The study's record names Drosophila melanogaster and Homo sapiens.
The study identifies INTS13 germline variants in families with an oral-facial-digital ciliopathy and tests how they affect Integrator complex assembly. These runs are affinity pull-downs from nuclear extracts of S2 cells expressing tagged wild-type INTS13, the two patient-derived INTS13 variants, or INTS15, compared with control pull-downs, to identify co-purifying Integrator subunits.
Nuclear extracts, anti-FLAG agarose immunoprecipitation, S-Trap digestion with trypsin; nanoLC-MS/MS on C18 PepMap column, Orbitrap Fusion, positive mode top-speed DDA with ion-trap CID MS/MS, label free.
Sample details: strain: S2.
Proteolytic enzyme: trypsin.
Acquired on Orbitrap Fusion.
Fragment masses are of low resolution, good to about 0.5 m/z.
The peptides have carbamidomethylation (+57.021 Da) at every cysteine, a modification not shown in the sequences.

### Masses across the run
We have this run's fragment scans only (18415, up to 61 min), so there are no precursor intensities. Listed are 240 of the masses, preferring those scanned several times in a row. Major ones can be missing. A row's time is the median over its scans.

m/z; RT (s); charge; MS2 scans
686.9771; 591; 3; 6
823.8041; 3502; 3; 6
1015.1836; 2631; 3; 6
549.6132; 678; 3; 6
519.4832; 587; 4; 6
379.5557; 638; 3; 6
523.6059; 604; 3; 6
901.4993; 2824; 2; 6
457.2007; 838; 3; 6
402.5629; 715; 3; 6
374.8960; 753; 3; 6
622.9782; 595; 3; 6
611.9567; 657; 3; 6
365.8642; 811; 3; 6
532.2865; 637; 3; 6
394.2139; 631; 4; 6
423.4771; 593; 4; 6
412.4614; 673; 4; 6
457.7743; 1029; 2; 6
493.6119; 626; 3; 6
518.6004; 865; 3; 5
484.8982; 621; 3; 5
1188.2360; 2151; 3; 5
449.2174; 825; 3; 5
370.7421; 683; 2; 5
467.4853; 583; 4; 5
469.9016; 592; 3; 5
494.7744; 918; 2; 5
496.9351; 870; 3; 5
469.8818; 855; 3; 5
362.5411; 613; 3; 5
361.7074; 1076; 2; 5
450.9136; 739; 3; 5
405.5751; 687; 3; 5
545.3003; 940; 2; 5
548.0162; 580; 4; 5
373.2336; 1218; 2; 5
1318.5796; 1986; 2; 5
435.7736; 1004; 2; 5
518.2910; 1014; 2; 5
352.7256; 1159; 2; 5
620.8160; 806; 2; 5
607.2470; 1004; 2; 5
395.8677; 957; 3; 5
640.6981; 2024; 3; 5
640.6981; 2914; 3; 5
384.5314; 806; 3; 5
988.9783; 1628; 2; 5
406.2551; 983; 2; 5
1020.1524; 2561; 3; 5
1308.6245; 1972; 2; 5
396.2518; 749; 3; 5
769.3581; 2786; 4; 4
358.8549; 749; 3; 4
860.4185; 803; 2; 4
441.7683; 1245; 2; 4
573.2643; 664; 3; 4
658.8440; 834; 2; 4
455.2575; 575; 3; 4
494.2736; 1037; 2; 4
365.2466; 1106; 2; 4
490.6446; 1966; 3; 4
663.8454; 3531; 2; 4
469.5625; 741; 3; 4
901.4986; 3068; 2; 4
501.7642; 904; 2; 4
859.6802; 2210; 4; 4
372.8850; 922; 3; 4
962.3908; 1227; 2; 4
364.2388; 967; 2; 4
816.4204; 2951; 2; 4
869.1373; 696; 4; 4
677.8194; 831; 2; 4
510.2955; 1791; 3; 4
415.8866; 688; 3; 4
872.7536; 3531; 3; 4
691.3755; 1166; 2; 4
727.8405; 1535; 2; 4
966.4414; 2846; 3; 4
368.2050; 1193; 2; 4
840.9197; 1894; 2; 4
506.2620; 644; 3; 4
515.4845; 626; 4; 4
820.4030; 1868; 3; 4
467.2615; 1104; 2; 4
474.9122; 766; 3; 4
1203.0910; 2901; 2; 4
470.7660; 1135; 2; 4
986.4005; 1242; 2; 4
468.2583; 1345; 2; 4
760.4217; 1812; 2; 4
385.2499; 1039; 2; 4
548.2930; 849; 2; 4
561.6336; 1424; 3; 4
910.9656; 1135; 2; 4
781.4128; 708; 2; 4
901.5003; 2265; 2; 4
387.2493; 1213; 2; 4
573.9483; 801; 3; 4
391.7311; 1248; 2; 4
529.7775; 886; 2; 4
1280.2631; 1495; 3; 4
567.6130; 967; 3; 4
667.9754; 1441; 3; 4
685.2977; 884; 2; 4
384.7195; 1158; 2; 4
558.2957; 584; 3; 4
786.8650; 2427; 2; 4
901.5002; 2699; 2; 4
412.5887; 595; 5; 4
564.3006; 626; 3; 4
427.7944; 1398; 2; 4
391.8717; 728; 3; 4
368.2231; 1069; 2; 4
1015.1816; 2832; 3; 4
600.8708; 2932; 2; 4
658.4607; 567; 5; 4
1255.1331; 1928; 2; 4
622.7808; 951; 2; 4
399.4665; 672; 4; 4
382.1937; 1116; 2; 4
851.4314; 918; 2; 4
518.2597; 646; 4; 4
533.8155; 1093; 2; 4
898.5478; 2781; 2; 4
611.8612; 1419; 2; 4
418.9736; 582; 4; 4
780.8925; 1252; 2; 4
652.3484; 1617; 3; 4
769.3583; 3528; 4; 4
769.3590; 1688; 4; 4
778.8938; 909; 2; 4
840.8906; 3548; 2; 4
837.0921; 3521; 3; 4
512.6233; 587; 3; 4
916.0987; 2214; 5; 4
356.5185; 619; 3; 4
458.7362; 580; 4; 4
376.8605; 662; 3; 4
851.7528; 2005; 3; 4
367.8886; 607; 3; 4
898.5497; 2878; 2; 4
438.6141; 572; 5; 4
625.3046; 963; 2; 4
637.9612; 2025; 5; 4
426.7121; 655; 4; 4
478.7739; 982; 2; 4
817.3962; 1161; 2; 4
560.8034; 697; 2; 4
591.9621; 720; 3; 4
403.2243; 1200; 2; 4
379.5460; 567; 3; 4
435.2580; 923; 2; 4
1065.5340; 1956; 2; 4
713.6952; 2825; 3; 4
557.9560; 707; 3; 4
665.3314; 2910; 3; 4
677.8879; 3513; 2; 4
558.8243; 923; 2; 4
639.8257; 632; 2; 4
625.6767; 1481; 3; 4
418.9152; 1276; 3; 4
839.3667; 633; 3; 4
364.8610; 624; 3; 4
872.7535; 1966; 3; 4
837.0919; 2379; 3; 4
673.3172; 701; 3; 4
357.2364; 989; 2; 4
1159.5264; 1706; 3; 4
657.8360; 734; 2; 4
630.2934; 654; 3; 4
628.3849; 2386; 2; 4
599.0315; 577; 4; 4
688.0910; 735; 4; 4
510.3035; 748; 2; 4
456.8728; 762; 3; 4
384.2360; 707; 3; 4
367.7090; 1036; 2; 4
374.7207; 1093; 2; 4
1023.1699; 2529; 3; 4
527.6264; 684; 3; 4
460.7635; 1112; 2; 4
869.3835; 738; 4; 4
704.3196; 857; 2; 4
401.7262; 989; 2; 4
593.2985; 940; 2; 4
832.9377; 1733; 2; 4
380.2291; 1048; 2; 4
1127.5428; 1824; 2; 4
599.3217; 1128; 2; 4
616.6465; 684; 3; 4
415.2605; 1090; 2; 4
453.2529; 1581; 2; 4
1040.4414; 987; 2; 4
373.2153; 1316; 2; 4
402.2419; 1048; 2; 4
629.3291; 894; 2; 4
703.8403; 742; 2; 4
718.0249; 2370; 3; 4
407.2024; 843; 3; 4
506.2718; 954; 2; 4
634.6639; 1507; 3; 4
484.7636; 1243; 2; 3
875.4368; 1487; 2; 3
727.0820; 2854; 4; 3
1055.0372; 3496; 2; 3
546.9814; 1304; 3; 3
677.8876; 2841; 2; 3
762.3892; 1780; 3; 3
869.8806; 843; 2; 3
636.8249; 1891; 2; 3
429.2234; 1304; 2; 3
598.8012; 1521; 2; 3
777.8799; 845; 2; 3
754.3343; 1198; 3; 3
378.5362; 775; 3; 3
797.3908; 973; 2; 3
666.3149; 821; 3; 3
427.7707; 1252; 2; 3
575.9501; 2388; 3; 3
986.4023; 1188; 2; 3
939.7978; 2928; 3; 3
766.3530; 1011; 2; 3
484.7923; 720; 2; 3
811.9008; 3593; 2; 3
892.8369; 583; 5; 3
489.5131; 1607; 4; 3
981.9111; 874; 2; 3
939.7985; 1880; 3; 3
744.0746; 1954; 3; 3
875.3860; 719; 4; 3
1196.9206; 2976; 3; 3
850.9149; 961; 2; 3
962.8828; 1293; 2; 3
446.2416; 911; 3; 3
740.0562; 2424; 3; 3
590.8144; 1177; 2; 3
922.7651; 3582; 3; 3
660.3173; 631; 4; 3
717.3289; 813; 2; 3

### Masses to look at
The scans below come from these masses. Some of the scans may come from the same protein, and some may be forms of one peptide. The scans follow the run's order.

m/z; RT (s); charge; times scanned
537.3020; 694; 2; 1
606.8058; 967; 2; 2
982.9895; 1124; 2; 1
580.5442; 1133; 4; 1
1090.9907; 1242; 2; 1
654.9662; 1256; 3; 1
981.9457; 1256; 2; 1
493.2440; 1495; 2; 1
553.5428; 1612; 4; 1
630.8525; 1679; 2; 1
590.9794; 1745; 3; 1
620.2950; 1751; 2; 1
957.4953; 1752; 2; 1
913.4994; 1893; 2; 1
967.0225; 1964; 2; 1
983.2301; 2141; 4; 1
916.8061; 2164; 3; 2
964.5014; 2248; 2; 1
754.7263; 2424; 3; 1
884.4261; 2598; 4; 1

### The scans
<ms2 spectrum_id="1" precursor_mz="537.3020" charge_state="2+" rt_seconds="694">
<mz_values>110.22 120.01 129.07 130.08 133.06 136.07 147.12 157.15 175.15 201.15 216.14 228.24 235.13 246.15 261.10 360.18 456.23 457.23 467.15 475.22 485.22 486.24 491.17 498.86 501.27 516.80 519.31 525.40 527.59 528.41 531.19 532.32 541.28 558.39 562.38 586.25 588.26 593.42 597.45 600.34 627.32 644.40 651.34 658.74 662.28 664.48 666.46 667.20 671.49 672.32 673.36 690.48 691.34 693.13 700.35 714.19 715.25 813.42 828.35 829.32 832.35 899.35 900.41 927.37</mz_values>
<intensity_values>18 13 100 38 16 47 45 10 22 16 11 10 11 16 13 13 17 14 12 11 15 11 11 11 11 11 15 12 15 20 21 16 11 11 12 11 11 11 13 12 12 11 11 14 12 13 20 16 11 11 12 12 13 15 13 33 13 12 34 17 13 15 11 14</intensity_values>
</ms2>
Assignment: unidentified

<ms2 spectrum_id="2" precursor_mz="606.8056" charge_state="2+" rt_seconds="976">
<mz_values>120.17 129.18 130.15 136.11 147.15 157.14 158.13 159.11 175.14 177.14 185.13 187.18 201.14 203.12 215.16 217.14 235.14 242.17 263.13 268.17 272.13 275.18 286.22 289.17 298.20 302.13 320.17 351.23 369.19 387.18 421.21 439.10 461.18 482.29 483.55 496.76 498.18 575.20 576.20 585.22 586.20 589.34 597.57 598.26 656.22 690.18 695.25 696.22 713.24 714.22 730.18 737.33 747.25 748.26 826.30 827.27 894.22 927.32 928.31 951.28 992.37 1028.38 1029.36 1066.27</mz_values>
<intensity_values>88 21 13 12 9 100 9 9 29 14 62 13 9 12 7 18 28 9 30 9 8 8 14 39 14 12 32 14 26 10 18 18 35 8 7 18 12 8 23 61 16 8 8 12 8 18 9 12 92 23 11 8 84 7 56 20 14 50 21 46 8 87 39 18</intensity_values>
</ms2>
Assignment: AITTLQSCYR 99%
Source protein: Replication factor C subunit 2 (Rfc37, Q9VX15)
Annotated peaks:
136.11 → immonium Y
157.14 → a2
175.14 → y1
185.13 → b2
268.17 → b3-18
286.22 → b3
320.17 → y2-18
369.19 → b4-18
387.18 → b4
482.29 → b5-18
498.18 → y3
585.22 → y4
586.20 → y4 M+1
695.25 → y5-18
696.22 → y5-17
713.24 → y5
714.22 → y5 M+1
826.30 → y6
827.27 → y6 M+1
927.32 → y7
928.31 → y7 M+1
1028.38 → y8
1029.36 → y8 M+1

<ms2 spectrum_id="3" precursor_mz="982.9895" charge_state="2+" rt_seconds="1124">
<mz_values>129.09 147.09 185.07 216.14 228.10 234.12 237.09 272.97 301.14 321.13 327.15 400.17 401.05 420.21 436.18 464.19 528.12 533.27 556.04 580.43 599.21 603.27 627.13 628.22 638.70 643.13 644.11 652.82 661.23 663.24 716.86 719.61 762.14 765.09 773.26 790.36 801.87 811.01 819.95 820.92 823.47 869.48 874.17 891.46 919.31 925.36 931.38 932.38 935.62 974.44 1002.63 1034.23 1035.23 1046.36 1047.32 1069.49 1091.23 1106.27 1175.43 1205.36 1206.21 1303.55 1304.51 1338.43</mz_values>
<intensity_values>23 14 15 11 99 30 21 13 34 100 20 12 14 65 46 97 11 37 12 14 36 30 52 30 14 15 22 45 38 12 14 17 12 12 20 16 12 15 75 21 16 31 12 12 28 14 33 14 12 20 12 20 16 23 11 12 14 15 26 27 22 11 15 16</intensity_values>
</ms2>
Assignment: VQVHYYEDGNVQLVSSK 99%
Source protein: F-actin-capping protein subunit alpha (cpa, Q9W2N0)
Annotated peaks:
129.09 → y1-18
147.09 → y1
228.10 → b2
234.12 → y2
321.13 → y3
327.15 → b3
420.21 → y4
436.18 → a4
464.19 → b4
533.27 → y5
599.21 → a5
603.27 → b10^2
627.13 → b5
652.82 → b11^2
661.23 → y6
716.86 → b12^2
762.14 → a6
773.26 → b6-17
790.36 → b6
819.95 → y14^2
869.48 → y15^2
874.17 → y8
891.46 → a7
919.31 → b7
931.38 → y9
932.38 → y9 M+1
1034.23 → b8
1035.23 → b8 M+1
1046.36 → y10
1047.32 → y10 M+1
1091.23 → b9
1175.43 → y11
1205.36 → b10
1206.21 → b10 M+1
1304.51 → b11
1338.43 → y12

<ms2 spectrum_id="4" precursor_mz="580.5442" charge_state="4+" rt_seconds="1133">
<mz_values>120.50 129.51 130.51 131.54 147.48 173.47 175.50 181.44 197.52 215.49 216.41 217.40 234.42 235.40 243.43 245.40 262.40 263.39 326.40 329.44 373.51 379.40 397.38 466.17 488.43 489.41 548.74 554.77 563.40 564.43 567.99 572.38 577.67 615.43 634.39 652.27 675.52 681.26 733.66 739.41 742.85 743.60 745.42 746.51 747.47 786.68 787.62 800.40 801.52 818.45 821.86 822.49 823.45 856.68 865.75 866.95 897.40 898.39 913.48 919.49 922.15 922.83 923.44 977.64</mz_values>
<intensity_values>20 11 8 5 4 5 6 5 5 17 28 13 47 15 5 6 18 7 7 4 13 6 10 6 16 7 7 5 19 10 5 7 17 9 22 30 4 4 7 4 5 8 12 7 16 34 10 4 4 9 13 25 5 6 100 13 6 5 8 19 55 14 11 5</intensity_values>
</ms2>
Assignment: NFSQLSASSVRPDGKPCPPFK 99%
Source protein: Replication factor C subunit 2 (Rfc37, Q9VX15)
Annotated peaks:
234.42 → a2
262.40 → b2
373.51 → y6^2 or y3-18
488.43 → y4
577.67 → y16^3
615.43 → y17^3
745.42 → y6
746.51 → y6 M+1
786.68 → y14^2
818.45 → b8-17
821.86 → y15^2
865.75 → y16^2
922.15 → y17^2

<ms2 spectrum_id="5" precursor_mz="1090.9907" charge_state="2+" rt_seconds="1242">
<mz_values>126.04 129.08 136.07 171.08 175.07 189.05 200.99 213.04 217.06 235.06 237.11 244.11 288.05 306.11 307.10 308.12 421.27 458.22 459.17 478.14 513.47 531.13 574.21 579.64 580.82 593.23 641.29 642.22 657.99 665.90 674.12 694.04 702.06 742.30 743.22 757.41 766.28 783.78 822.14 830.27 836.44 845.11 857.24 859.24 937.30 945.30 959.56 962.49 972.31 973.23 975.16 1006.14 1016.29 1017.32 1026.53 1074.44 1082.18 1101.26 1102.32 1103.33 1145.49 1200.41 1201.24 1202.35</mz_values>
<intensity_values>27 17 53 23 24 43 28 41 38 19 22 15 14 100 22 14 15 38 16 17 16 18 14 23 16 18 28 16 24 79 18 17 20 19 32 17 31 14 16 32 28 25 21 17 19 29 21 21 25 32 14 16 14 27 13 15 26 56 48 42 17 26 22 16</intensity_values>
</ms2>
Assignment: KEASDYQDVEADATAEPWR 99%
Source protein: F-actin-capping protein subunit alpha (cpa, Q9W2N0)
Annotated peaks:
136.07 → immonium Y
175.07 → y1
458.22 → y3
459.17 → y3 M+1
531.13 → b5
641.29 → y5-17
694.04 → b6
742.30 → y6-17
822.14 → b7
830.27 → y7
937.30 → b8
945.30 → y8
962.49 → y17^2
1016.29 → y9
1082.18 → parent-18^2
1145.49 → y10

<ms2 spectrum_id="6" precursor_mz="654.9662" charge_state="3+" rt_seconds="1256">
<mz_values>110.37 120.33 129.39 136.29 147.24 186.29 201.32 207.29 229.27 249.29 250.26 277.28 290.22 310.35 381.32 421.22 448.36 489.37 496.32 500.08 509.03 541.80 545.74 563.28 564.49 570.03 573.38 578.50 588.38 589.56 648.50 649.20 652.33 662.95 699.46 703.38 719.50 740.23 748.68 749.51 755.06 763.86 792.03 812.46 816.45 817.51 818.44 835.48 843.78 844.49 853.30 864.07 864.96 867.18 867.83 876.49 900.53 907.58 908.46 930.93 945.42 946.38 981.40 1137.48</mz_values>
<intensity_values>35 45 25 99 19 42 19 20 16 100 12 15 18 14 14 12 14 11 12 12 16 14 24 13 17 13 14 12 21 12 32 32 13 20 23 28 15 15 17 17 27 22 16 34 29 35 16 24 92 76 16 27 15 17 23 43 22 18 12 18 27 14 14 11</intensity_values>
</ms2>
Assignment: YICEMEGVKIEDDAYK 99%
Source protein: Replication factor C subunit 2 (Rfc37, Q9VX15)
Annotated peaks:
136.29 → immonium Y
147.24 → y1
249.29 → a2
277.28 → b2
310.35 → y2
381.32 → y3
496.32 → y4
649.20 → parent-18^3
699.46 → y12^2
740.23 → y6
763.86 → y13^2
792.03 → b13^2
843.78 → y14^2
853.30 → y7
981.40 → y8
1137.48 → y10

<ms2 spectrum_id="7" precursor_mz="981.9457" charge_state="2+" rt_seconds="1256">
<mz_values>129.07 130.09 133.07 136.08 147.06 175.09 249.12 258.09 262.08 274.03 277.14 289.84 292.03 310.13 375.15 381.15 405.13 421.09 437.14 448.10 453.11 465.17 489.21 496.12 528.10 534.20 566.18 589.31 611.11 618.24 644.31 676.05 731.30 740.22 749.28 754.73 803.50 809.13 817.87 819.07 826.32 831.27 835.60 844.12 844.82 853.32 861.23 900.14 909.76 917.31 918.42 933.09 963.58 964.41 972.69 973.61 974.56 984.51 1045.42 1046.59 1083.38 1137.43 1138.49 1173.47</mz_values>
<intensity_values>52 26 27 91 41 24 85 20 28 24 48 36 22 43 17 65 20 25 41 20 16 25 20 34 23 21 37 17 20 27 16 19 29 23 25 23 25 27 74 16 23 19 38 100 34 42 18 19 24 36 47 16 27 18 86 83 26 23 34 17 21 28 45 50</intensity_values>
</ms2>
Same neutral mass as scan 6, at another charge and at about the same time. Recurring here: scan 6's y1, y2, y3, y4, y6, y7, y10 and y14^2.
Assignment: YICEMEGVKIEDDAYK 99%
Source protein: Replication factor C subunit 2 (Rfc37, Q9VX15)
Annotated peaks:
129.07 → y1-18
147.06 → y1
249.12 → a2
277.14 → b2
292.03 → y2-18
310.13 → y2
381.15 → y3
437.14 → b3
496.12 → y4
566.18 → b4
611.11 → y5
740.22 → y6
826.32 → b6
844.12 → y14^2
853.32 → y7
972.69 → parent-18^2
1137.43 → y10

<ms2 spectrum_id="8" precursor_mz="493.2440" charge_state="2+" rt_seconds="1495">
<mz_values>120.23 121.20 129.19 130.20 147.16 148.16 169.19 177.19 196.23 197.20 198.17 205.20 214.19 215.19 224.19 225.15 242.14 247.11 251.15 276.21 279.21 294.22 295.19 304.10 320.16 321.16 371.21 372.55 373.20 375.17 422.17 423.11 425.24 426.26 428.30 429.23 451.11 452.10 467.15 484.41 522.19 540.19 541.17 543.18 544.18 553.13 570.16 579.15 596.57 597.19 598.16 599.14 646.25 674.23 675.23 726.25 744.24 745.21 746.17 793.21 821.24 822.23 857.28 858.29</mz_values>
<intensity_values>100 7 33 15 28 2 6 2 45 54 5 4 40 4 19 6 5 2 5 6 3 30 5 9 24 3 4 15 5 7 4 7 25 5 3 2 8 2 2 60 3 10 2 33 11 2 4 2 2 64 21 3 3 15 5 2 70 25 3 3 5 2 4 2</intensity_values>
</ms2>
Assignment: QIFGDMFK 99%
Source protein: Replication factor C subunit 2 (Rfc37, Q9VX15)
Annotated peaks:
120.23 → immonium F
129.19 → y1-18
147.16 → y1
214.19 → a2
224.19 → b2-18
242.14 → b2
276.21 → y2-18
294.22 → y2
371.21 → b3-18
372.55 → y6^2
425.24 → y3
426.26 → y3 M+1
428.30 → b4-18
484.41 → parent-18^2
522.19 → y4-18
540.19 → y4
541.17 → y4 M+1
543.18 → b5-18
597.19 → y5
598.16 → y5 M+1
674.23 → b6-18
744.24 → y6
745.21 → y6 M+1
821.24 → b7-18
857.28 → y7
858.29 → y7 M+1

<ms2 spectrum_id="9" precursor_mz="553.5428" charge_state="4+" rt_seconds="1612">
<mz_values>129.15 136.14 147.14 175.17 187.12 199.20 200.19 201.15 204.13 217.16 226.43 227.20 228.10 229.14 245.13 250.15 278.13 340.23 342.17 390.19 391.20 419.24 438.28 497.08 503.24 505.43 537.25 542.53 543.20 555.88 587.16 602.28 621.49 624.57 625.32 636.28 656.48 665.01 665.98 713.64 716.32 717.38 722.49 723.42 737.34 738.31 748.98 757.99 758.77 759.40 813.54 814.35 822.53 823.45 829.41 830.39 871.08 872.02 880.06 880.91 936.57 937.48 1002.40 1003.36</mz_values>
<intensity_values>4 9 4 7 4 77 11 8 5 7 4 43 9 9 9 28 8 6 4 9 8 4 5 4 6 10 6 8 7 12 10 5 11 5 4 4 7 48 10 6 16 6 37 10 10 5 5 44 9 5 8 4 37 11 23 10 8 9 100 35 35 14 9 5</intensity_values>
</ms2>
Assignment: IIILDEADSMTHAAQSALRR 99%
Source protein: Replication factor C subunit 2 (Rfc37, Q9VX15)
Annotated peaks:
175.17 → y1
199.20 → a2
227.20 → b2
340.23 → b3
505.43 → y9^2
555.88 → y10^2
587.16 → y16^3
602.28 → y5
621.49 → y11^2
665.01 → y12^2
722.49 → y13^2
757.99 → y14^2
813.54 → y15-18^2
822.53 → y15^2
880.06 → y16^2
936.57 → y17^2

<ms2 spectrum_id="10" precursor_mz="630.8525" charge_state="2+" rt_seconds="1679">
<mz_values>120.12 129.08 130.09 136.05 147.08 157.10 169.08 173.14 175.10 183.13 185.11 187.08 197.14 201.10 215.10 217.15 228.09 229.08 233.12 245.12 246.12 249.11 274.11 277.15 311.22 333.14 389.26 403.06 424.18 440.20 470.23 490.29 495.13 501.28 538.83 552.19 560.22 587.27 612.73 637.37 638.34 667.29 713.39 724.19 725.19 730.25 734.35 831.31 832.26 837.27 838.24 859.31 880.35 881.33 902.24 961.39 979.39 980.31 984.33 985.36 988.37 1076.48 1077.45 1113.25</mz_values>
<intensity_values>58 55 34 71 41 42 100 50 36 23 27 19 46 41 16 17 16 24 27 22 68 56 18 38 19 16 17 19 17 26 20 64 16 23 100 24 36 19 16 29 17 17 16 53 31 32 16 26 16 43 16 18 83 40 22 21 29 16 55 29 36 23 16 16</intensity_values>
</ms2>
Assignment: ALPVNEFPFVK 99%
Source protein: Plexus, isoform A (px, Q9W244)
Annotated peaks:
120.12 → immonium F
129.08 → y1-18
147.08 → y1
157.10 → a2
185.11 → b2
228.09 → y2-18
229.08 → y2-17
246.12 → y2
490.29 → y4
495.13 → b5
538.83 → y9^2
637.37 → y5
880.35 → y7
881.33 → y7 M+1
961.39 → y8-18
979.39 → y8
980.31 → y8 M+1
1076.48 → y9
1077.45 → y9 M+1

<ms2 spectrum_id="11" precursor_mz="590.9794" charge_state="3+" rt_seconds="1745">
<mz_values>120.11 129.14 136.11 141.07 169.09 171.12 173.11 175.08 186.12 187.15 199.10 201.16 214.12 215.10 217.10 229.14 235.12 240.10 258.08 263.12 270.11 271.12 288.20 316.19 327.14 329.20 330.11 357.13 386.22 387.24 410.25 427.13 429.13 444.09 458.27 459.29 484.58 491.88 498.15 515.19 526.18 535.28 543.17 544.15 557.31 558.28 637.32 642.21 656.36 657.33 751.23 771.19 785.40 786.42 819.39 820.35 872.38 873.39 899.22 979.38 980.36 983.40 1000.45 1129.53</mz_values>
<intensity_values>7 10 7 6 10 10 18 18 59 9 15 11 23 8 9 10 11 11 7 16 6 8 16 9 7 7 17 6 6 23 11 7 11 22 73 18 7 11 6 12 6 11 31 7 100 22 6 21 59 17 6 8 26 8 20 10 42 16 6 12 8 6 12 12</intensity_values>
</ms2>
Assignment: NVDDVVEQSEVVAVLR 99%
Source protein: Replication factor C subunit 2 (Rfc37, Q9VX15)
Annotated peaks:
175.08 → y1
186.12 → a2
214.12 → b2
270.11 → y2-18
271.12 → y2-17
288.20 → y2
387.24 → y3
427.13 → b4-17
444.09 → b4
458.27 → y4
459.29 → y4 M+1
484.58 → b9-18^2
491.88 → y9-18^2
515.19 → a5
526.18 → b5-17
543.17 → b5
544.15 → b5 M+1
557.31 → y5
642.21 → b6
656.36 → y6
771.19 → b7
785.40 → y7
786.42 → y7 M+1
872.38 → y8
873.39 → y8 M+1
899.22 → b8
983.40 → y9-17
1000.45 → y9
1129.53 → y10

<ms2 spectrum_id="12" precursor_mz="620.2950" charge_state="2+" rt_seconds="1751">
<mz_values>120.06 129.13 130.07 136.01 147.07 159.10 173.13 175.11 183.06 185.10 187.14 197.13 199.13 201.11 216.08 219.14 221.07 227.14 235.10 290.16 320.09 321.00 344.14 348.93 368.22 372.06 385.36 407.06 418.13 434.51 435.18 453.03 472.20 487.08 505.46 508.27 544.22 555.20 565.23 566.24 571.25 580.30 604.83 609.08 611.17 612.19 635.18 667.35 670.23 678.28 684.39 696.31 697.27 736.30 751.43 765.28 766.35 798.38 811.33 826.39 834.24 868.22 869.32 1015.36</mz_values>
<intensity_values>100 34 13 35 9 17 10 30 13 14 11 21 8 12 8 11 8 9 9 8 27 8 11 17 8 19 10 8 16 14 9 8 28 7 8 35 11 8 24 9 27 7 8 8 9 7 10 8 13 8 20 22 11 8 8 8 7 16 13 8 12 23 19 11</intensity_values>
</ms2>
Assignment: (-17.03)-QIFGDMFKDR 99%
Source protein: Replication factor C subunit 2 (Rfc37, Q9VX15)
Annotated peaks:
120.06 → immonium F
175.11 → y1
197.13 → a2
290.16 → y2
344.14 → a3
372.06 → b3
418.13 → y3
508.27 → y8^2
544.22 → b5
565.23 → y4
566.24 → y4 M+1
611.17 → parent-18^2
678.28 → y5-18
696.31 → y5
697.27 → y5 M+1
811.33 → y6
868.22 → y7
1015.36 → y8

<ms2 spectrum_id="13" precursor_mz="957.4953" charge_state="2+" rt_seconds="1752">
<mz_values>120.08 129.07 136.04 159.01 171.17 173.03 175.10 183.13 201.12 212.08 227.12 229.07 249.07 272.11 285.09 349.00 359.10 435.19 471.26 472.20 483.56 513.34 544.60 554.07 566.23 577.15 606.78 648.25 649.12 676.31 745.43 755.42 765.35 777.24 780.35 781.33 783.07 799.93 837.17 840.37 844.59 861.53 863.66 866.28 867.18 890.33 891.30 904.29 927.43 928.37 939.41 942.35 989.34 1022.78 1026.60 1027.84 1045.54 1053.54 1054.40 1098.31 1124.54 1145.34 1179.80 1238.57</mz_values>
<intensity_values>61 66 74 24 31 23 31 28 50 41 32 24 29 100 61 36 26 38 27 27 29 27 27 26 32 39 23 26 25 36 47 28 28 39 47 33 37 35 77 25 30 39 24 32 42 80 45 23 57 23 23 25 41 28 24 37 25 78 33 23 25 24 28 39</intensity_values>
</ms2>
Assignment: VGQYLDNAYLTQLYPR 99%
Source protein: Anaphase-promoting complex subunit 4 (APC4, Q95R47)
Annotated peaks:
129.07 → a2
136.04 → immonium Y
175.10 → y1
272.11 → y2
285.09 → b3
435.19 → y3
648.25 → a6
676.31 → y5 or b6
777.24 → y6
890.33 → y7
891.30 → y7 M+1
1053.54 → y8
1054.40 → y8 M+1
1124.54 → y9
1238.57 → y10

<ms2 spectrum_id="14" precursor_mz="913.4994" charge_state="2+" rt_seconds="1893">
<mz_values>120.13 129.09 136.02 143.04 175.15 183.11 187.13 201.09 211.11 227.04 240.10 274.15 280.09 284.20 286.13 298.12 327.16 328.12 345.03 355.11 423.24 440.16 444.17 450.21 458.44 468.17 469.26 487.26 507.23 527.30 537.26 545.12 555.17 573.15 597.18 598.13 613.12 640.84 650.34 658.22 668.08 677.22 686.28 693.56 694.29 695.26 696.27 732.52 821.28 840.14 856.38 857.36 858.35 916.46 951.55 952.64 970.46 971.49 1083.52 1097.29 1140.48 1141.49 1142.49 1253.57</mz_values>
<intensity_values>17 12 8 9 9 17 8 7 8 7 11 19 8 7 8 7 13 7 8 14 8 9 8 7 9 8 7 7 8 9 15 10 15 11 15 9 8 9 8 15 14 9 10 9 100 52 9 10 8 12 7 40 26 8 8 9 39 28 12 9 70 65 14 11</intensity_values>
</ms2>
Assignment: SMSGPIIGIIYPPPEVR 99%
Source protein: Splicing factor 3A subunit 1 (Sf3a1, Q9VEP9)
Annotated peaks:
136.02 → immonium Y
175.15 → y1
201.09 → b2-18
274.15 → y2
345.03 → b4-18
545.12 → a6
555.17 → b6-18
573.15 → b6
597.18 → y5
658.22 → a7
677.22 → y6-17
686.28 → b7
694.29 → y6
695.26 → y6 M+1
732.52 → y13^2
856.38 → b9
857.36 → y7
858.35 → y7 M+1
951.55 → b10-18
970.46 → y8
971.49 → y8 M+1
1083.52 → y9
1140.48 → y10
1253.57 → y11

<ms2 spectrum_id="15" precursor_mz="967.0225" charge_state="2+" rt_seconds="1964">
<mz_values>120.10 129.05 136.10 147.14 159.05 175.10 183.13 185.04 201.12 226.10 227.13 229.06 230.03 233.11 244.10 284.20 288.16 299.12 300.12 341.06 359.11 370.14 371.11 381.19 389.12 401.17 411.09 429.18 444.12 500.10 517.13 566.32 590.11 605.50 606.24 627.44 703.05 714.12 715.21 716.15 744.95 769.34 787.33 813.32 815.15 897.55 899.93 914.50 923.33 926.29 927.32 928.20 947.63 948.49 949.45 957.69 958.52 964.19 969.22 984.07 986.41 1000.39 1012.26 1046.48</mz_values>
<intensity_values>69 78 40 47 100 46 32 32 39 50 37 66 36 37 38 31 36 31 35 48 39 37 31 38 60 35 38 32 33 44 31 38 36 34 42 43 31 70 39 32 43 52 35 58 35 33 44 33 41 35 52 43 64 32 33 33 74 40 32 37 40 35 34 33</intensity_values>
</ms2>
Assignment: DLASLYHSVPGVVTLSFK 90%
Source protein: LD24482p (Dref, Q86NK7)
Annotated peaks:
120.10 → immonium F
129.05 → y1-18
136.10 → immonium Y
147.14 → y1
201.12 → a2
229.06 → b2
300.12 → b3
381.19 → y3
500.10 → b5
947.63 → y9
948.49 → y9 M+1
986.41 → b9
1046.48 → y10

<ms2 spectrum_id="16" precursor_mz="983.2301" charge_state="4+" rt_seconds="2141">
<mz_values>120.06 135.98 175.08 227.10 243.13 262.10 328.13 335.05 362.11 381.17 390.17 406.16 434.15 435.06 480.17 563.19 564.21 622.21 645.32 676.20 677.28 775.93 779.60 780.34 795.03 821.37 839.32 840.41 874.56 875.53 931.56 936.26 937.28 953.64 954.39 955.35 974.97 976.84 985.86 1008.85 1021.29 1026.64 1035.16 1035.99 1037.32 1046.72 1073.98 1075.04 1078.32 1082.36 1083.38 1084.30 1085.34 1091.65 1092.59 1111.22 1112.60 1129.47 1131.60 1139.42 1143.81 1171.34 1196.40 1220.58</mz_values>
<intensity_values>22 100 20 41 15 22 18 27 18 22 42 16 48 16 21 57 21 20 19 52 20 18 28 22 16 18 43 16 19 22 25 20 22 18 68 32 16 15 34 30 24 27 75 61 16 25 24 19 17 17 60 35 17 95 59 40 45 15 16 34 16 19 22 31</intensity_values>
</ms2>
Assignment: LKGPEHIINTADLFEM(+15.99)SGVIPEYYLEDYLEVCR 90%
Source protein: Replication factor C subunit 2 (Rfc37, Q9VX15)
Annotated peaks:
120.06 → immonium F
135.98 → immonium Y
175.08 → y1
335.05 → y2
434.15 → y3
435.06 → y3 M+1
563.19 → y4
564.21 → y4 M+1
645.32 → b12^2 or b6-17
676.20 → y5
677.28 → y5 M+1
821.37 → y6-18
839.32 → y6
840.41 → y6 M+1
931.56 → y14^2
954.39 → y7
955.35 → y7 M+1
985.86 → b18^2
1035.16 → b19^2
1083.38 → y8
1084.30 → y8 M+1
1091.65 → b20^2
1196.40 → y9

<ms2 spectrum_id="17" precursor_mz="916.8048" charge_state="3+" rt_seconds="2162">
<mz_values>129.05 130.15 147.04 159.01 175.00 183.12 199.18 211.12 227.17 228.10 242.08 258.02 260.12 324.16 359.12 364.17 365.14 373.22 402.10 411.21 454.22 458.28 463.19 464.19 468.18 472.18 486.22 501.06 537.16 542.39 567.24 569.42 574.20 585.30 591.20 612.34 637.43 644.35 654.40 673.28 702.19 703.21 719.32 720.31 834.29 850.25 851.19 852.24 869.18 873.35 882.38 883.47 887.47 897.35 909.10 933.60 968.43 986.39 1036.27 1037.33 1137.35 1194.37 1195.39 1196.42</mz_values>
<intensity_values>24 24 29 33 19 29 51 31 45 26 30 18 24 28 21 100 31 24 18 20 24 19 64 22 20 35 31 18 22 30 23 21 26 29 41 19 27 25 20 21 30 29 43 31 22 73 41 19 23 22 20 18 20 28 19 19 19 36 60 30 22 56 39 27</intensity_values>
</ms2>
Assignment: LISTAVSGSVAPLLSSAGTWMQQVGCK 99%
Source protein: Integrator complex subunit 15 (IntS15, Q9VPF9)
Annotated peaks:
129.05 → y1-18
147.04 → y1
159.01 → immonium W
199.18 → a2
227.17 → b2
364.17 → y3
365.14 → y3 M+1
458.28 → a5 or b10^2
463.19 → y4
464.19 → y4 M+1
468.18 → b5-18
486.22 → b5
567.24 → b6-18
569.42 → y9^2
574.20 → y5-17
585.30 → b6
591.20 → y5
644.35 → a7
654.40 → b7-18
719.32 → y6
850.25 → y7
851.19 → y7 M+1
882.38 → y16^2
887.47 → a10
897.35 → b10-18
968.43 → b11-18
986.39 → b11
1036.27 → y8
1037.33 → y8 M+1
1137.35 → y9
1194.37 → y10
1195.39 → y10 M+1

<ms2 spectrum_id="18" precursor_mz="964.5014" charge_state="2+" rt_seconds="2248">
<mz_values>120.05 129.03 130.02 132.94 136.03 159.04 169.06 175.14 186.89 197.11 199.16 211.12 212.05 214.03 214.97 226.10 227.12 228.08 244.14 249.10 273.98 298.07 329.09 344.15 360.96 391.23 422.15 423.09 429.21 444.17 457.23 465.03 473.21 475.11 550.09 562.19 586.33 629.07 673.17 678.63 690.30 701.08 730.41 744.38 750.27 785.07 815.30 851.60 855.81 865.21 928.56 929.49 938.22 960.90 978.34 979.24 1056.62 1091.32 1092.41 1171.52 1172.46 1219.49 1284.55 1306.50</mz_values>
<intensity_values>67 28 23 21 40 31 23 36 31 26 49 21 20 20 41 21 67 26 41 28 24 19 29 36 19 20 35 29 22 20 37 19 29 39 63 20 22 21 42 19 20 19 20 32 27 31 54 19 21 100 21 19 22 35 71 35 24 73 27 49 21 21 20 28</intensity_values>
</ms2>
Assignment: LLFTFSQLLDTVQCSR 99%
Source protein: Sister chromatid cohesion protein DCC1 (Dmel\CG11788, Q4V3Z5)
Annotated peaks:
120.05 → immonium F
175.14 → y1
199.16 → a2
227.12 → b2
422.15 → y3
457.23 → b4-18
475.11 → b4
550.09 → y4
750.27 → y6
851.60 → y14^2
865.21 → y7
978.34 → y8
979.24 → y8 M+1
1091.32 → y9
1092.41 → y9 M+1
1219.49 → y10
1306.50 → y11

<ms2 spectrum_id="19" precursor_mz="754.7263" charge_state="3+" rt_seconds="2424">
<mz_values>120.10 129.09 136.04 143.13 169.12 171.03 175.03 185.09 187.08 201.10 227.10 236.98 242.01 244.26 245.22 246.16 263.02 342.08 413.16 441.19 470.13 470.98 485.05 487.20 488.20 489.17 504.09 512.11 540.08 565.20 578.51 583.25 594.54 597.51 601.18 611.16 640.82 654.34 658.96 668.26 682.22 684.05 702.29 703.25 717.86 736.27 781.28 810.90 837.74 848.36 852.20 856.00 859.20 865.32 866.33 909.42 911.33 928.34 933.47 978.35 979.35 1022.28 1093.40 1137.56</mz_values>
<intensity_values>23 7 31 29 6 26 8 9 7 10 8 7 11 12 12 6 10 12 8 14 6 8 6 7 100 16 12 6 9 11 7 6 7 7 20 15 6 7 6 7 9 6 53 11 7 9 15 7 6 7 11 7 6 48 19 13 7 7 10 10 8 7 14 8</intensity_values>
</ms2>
Assignment: GIAPEDVVAGLFDIYTIPSER 99%
Source protein: Sister chromatid cohesion protein DCC1 (Dmel\CG11788, Q4V3Z5)
Annotated peaks:
120.10 → immonium F
136.04 → immonium Y
171.03 → b2
175.03 → y1
242.01 → b3
470.13 → y4-18
488.20 → y4
489.17 → y4 M+1
565.20 → b6-18
601.18 → y5
668.26 → y11-18^2
682.22 → b7
702.29 → y6
703.25 → y6 M+1
781.28 → b8
848.36 → y7-17
852.20 → b9
865.32 → y7
866.33 → y7 M+1
909.42 → b10
978.35 → y8
1093.40 → y9

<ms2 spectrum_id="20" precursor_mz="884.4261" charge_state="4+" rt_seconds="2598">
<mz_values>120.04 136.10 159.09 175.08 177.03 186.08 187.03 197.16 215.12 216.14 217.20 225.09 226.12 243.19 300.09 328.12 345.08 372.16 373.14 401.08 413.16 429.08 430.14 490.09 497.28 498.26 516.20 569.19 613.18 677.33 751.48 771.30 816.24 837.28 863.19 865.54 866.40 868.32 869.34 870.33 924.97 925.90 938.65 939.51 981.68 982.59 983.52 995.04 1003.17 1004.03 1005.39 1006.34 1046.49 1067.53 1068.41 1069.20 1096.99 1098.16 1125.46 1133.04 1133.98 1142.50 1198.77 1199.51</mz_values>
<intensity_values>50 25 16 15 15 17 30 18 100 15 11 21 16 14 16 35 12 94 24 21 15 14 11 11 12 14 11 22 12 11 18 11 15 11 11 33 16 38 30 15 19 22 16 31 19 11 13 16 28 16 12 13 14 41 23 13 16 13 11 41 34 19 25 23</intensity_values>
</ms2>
Assignment: EIGFSAYSVGQMMEQFVEFIVHHPGLNDPQK 99%
Source protein: Replication factor C subunit 2 (Rfc37, Q9VX15)
Annotated peaks:
120.04 → immonium F
136.10 → immonium Y
215.12 → a2
225.09 → b2-18
243.19 → b2
300.09 → b3
372.16 → y3
373.14 → y3 M+1
429.08 → b4-18
516.20 → b5-18
751.48 → y13^2
771.30 → y7
837.28 → b8-18
865.54 → y15^2
868.32 → y8
1003.17 → y17^2
1005.39 → y9
1067.53 → y18^2
1125.46 → y10-17
1133.04 → y19^2
1142.50 → y10
1198.77 → y20^2

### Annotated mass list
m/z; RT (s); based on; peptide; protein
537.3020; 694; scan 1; unlabelled; -
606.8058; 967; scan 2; AITTLQSCYR; Rfc37
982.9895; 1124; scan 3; VQVHYYEDGNVQLVSSK; cpa
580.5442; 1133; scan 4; NFSQLSASSVRPDGKPCPPFK; Rfc37
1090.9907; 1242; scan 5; KEASDYQDVEADATAEPWR; cpa
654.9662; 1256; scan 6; YICEMEGVKIEDDAYK; Rfc37
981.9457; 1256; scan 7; YICEMEGVKIEDDAYK; Rfc37
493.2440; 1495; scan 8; QIFGDMFK; Rfc37
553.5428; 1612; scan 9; IIILDEADSMTHAAQSALRR; Rfc37
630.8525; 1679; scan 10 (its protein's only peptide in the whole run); ALPVNEFPFVK; Plexus, isoform A (Q9W244) (rests on one peptide)
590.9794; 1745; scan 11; NVDDVVEQSEVVAVLR; Rfc37
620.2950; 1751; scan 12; (-17.03)-QIFGDMFKDR; Rfc37
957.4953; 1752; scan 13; VGQYLDNAYLTQLYPR; APC4
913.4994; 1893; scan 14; SMSGPIIGIIYPPPEVR; Sf3a1
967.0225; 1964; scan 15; DLASLYHSVPGVVTLSFK; Dref
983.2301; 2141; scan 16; LKGPEHIINTADLFEM(+15.99)SGVIPEYYLEDYLEVCR; Rfc37
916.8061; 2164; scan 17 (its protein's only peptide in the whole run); LISTAVSGSVAPLLSSAGTWMQQVGCK; IntS15 (rests on one peptide)
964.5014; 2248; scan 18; LLFTFSQLLDTVQCSR; Sister chromatid cohesion protein DCC1 (Q4V3Z5)
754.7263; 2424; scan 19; GIAPEDVVAGLFDIYTIPSER; Sister chromatid cohesion protein DCC1 (Q4V3Z5)
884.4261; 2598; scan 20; EIGFSAYSVGQMMEQFVEFIVHHPGLNDPQK; Rfc37

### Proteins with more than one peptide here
- Scans 2, 4, 6, 7, 8, 9, 11, 12, 16 and 20: 9 peptides of Replication factor C subunit 2 (Rfc37, Q9VX15). These scans cover residues 40-55, 86-95, 116-156, 204-219, 232-274 and 287-317 of its 353 residues.
- Scans 3 and 5: 2 peptides of F-actin-capping protein subunit alpha (cpa, Q9W2N0). These scans cover residues 101-119 and 194-210 of its 286 residues.
- Scans 18 and 19: 2 peptides of Sister chromatid cohesion protein DCC1 (Dmel\CG11788, Q4V3Z5). These scans cover residues 197-212 and 271-291 of its 425 residues.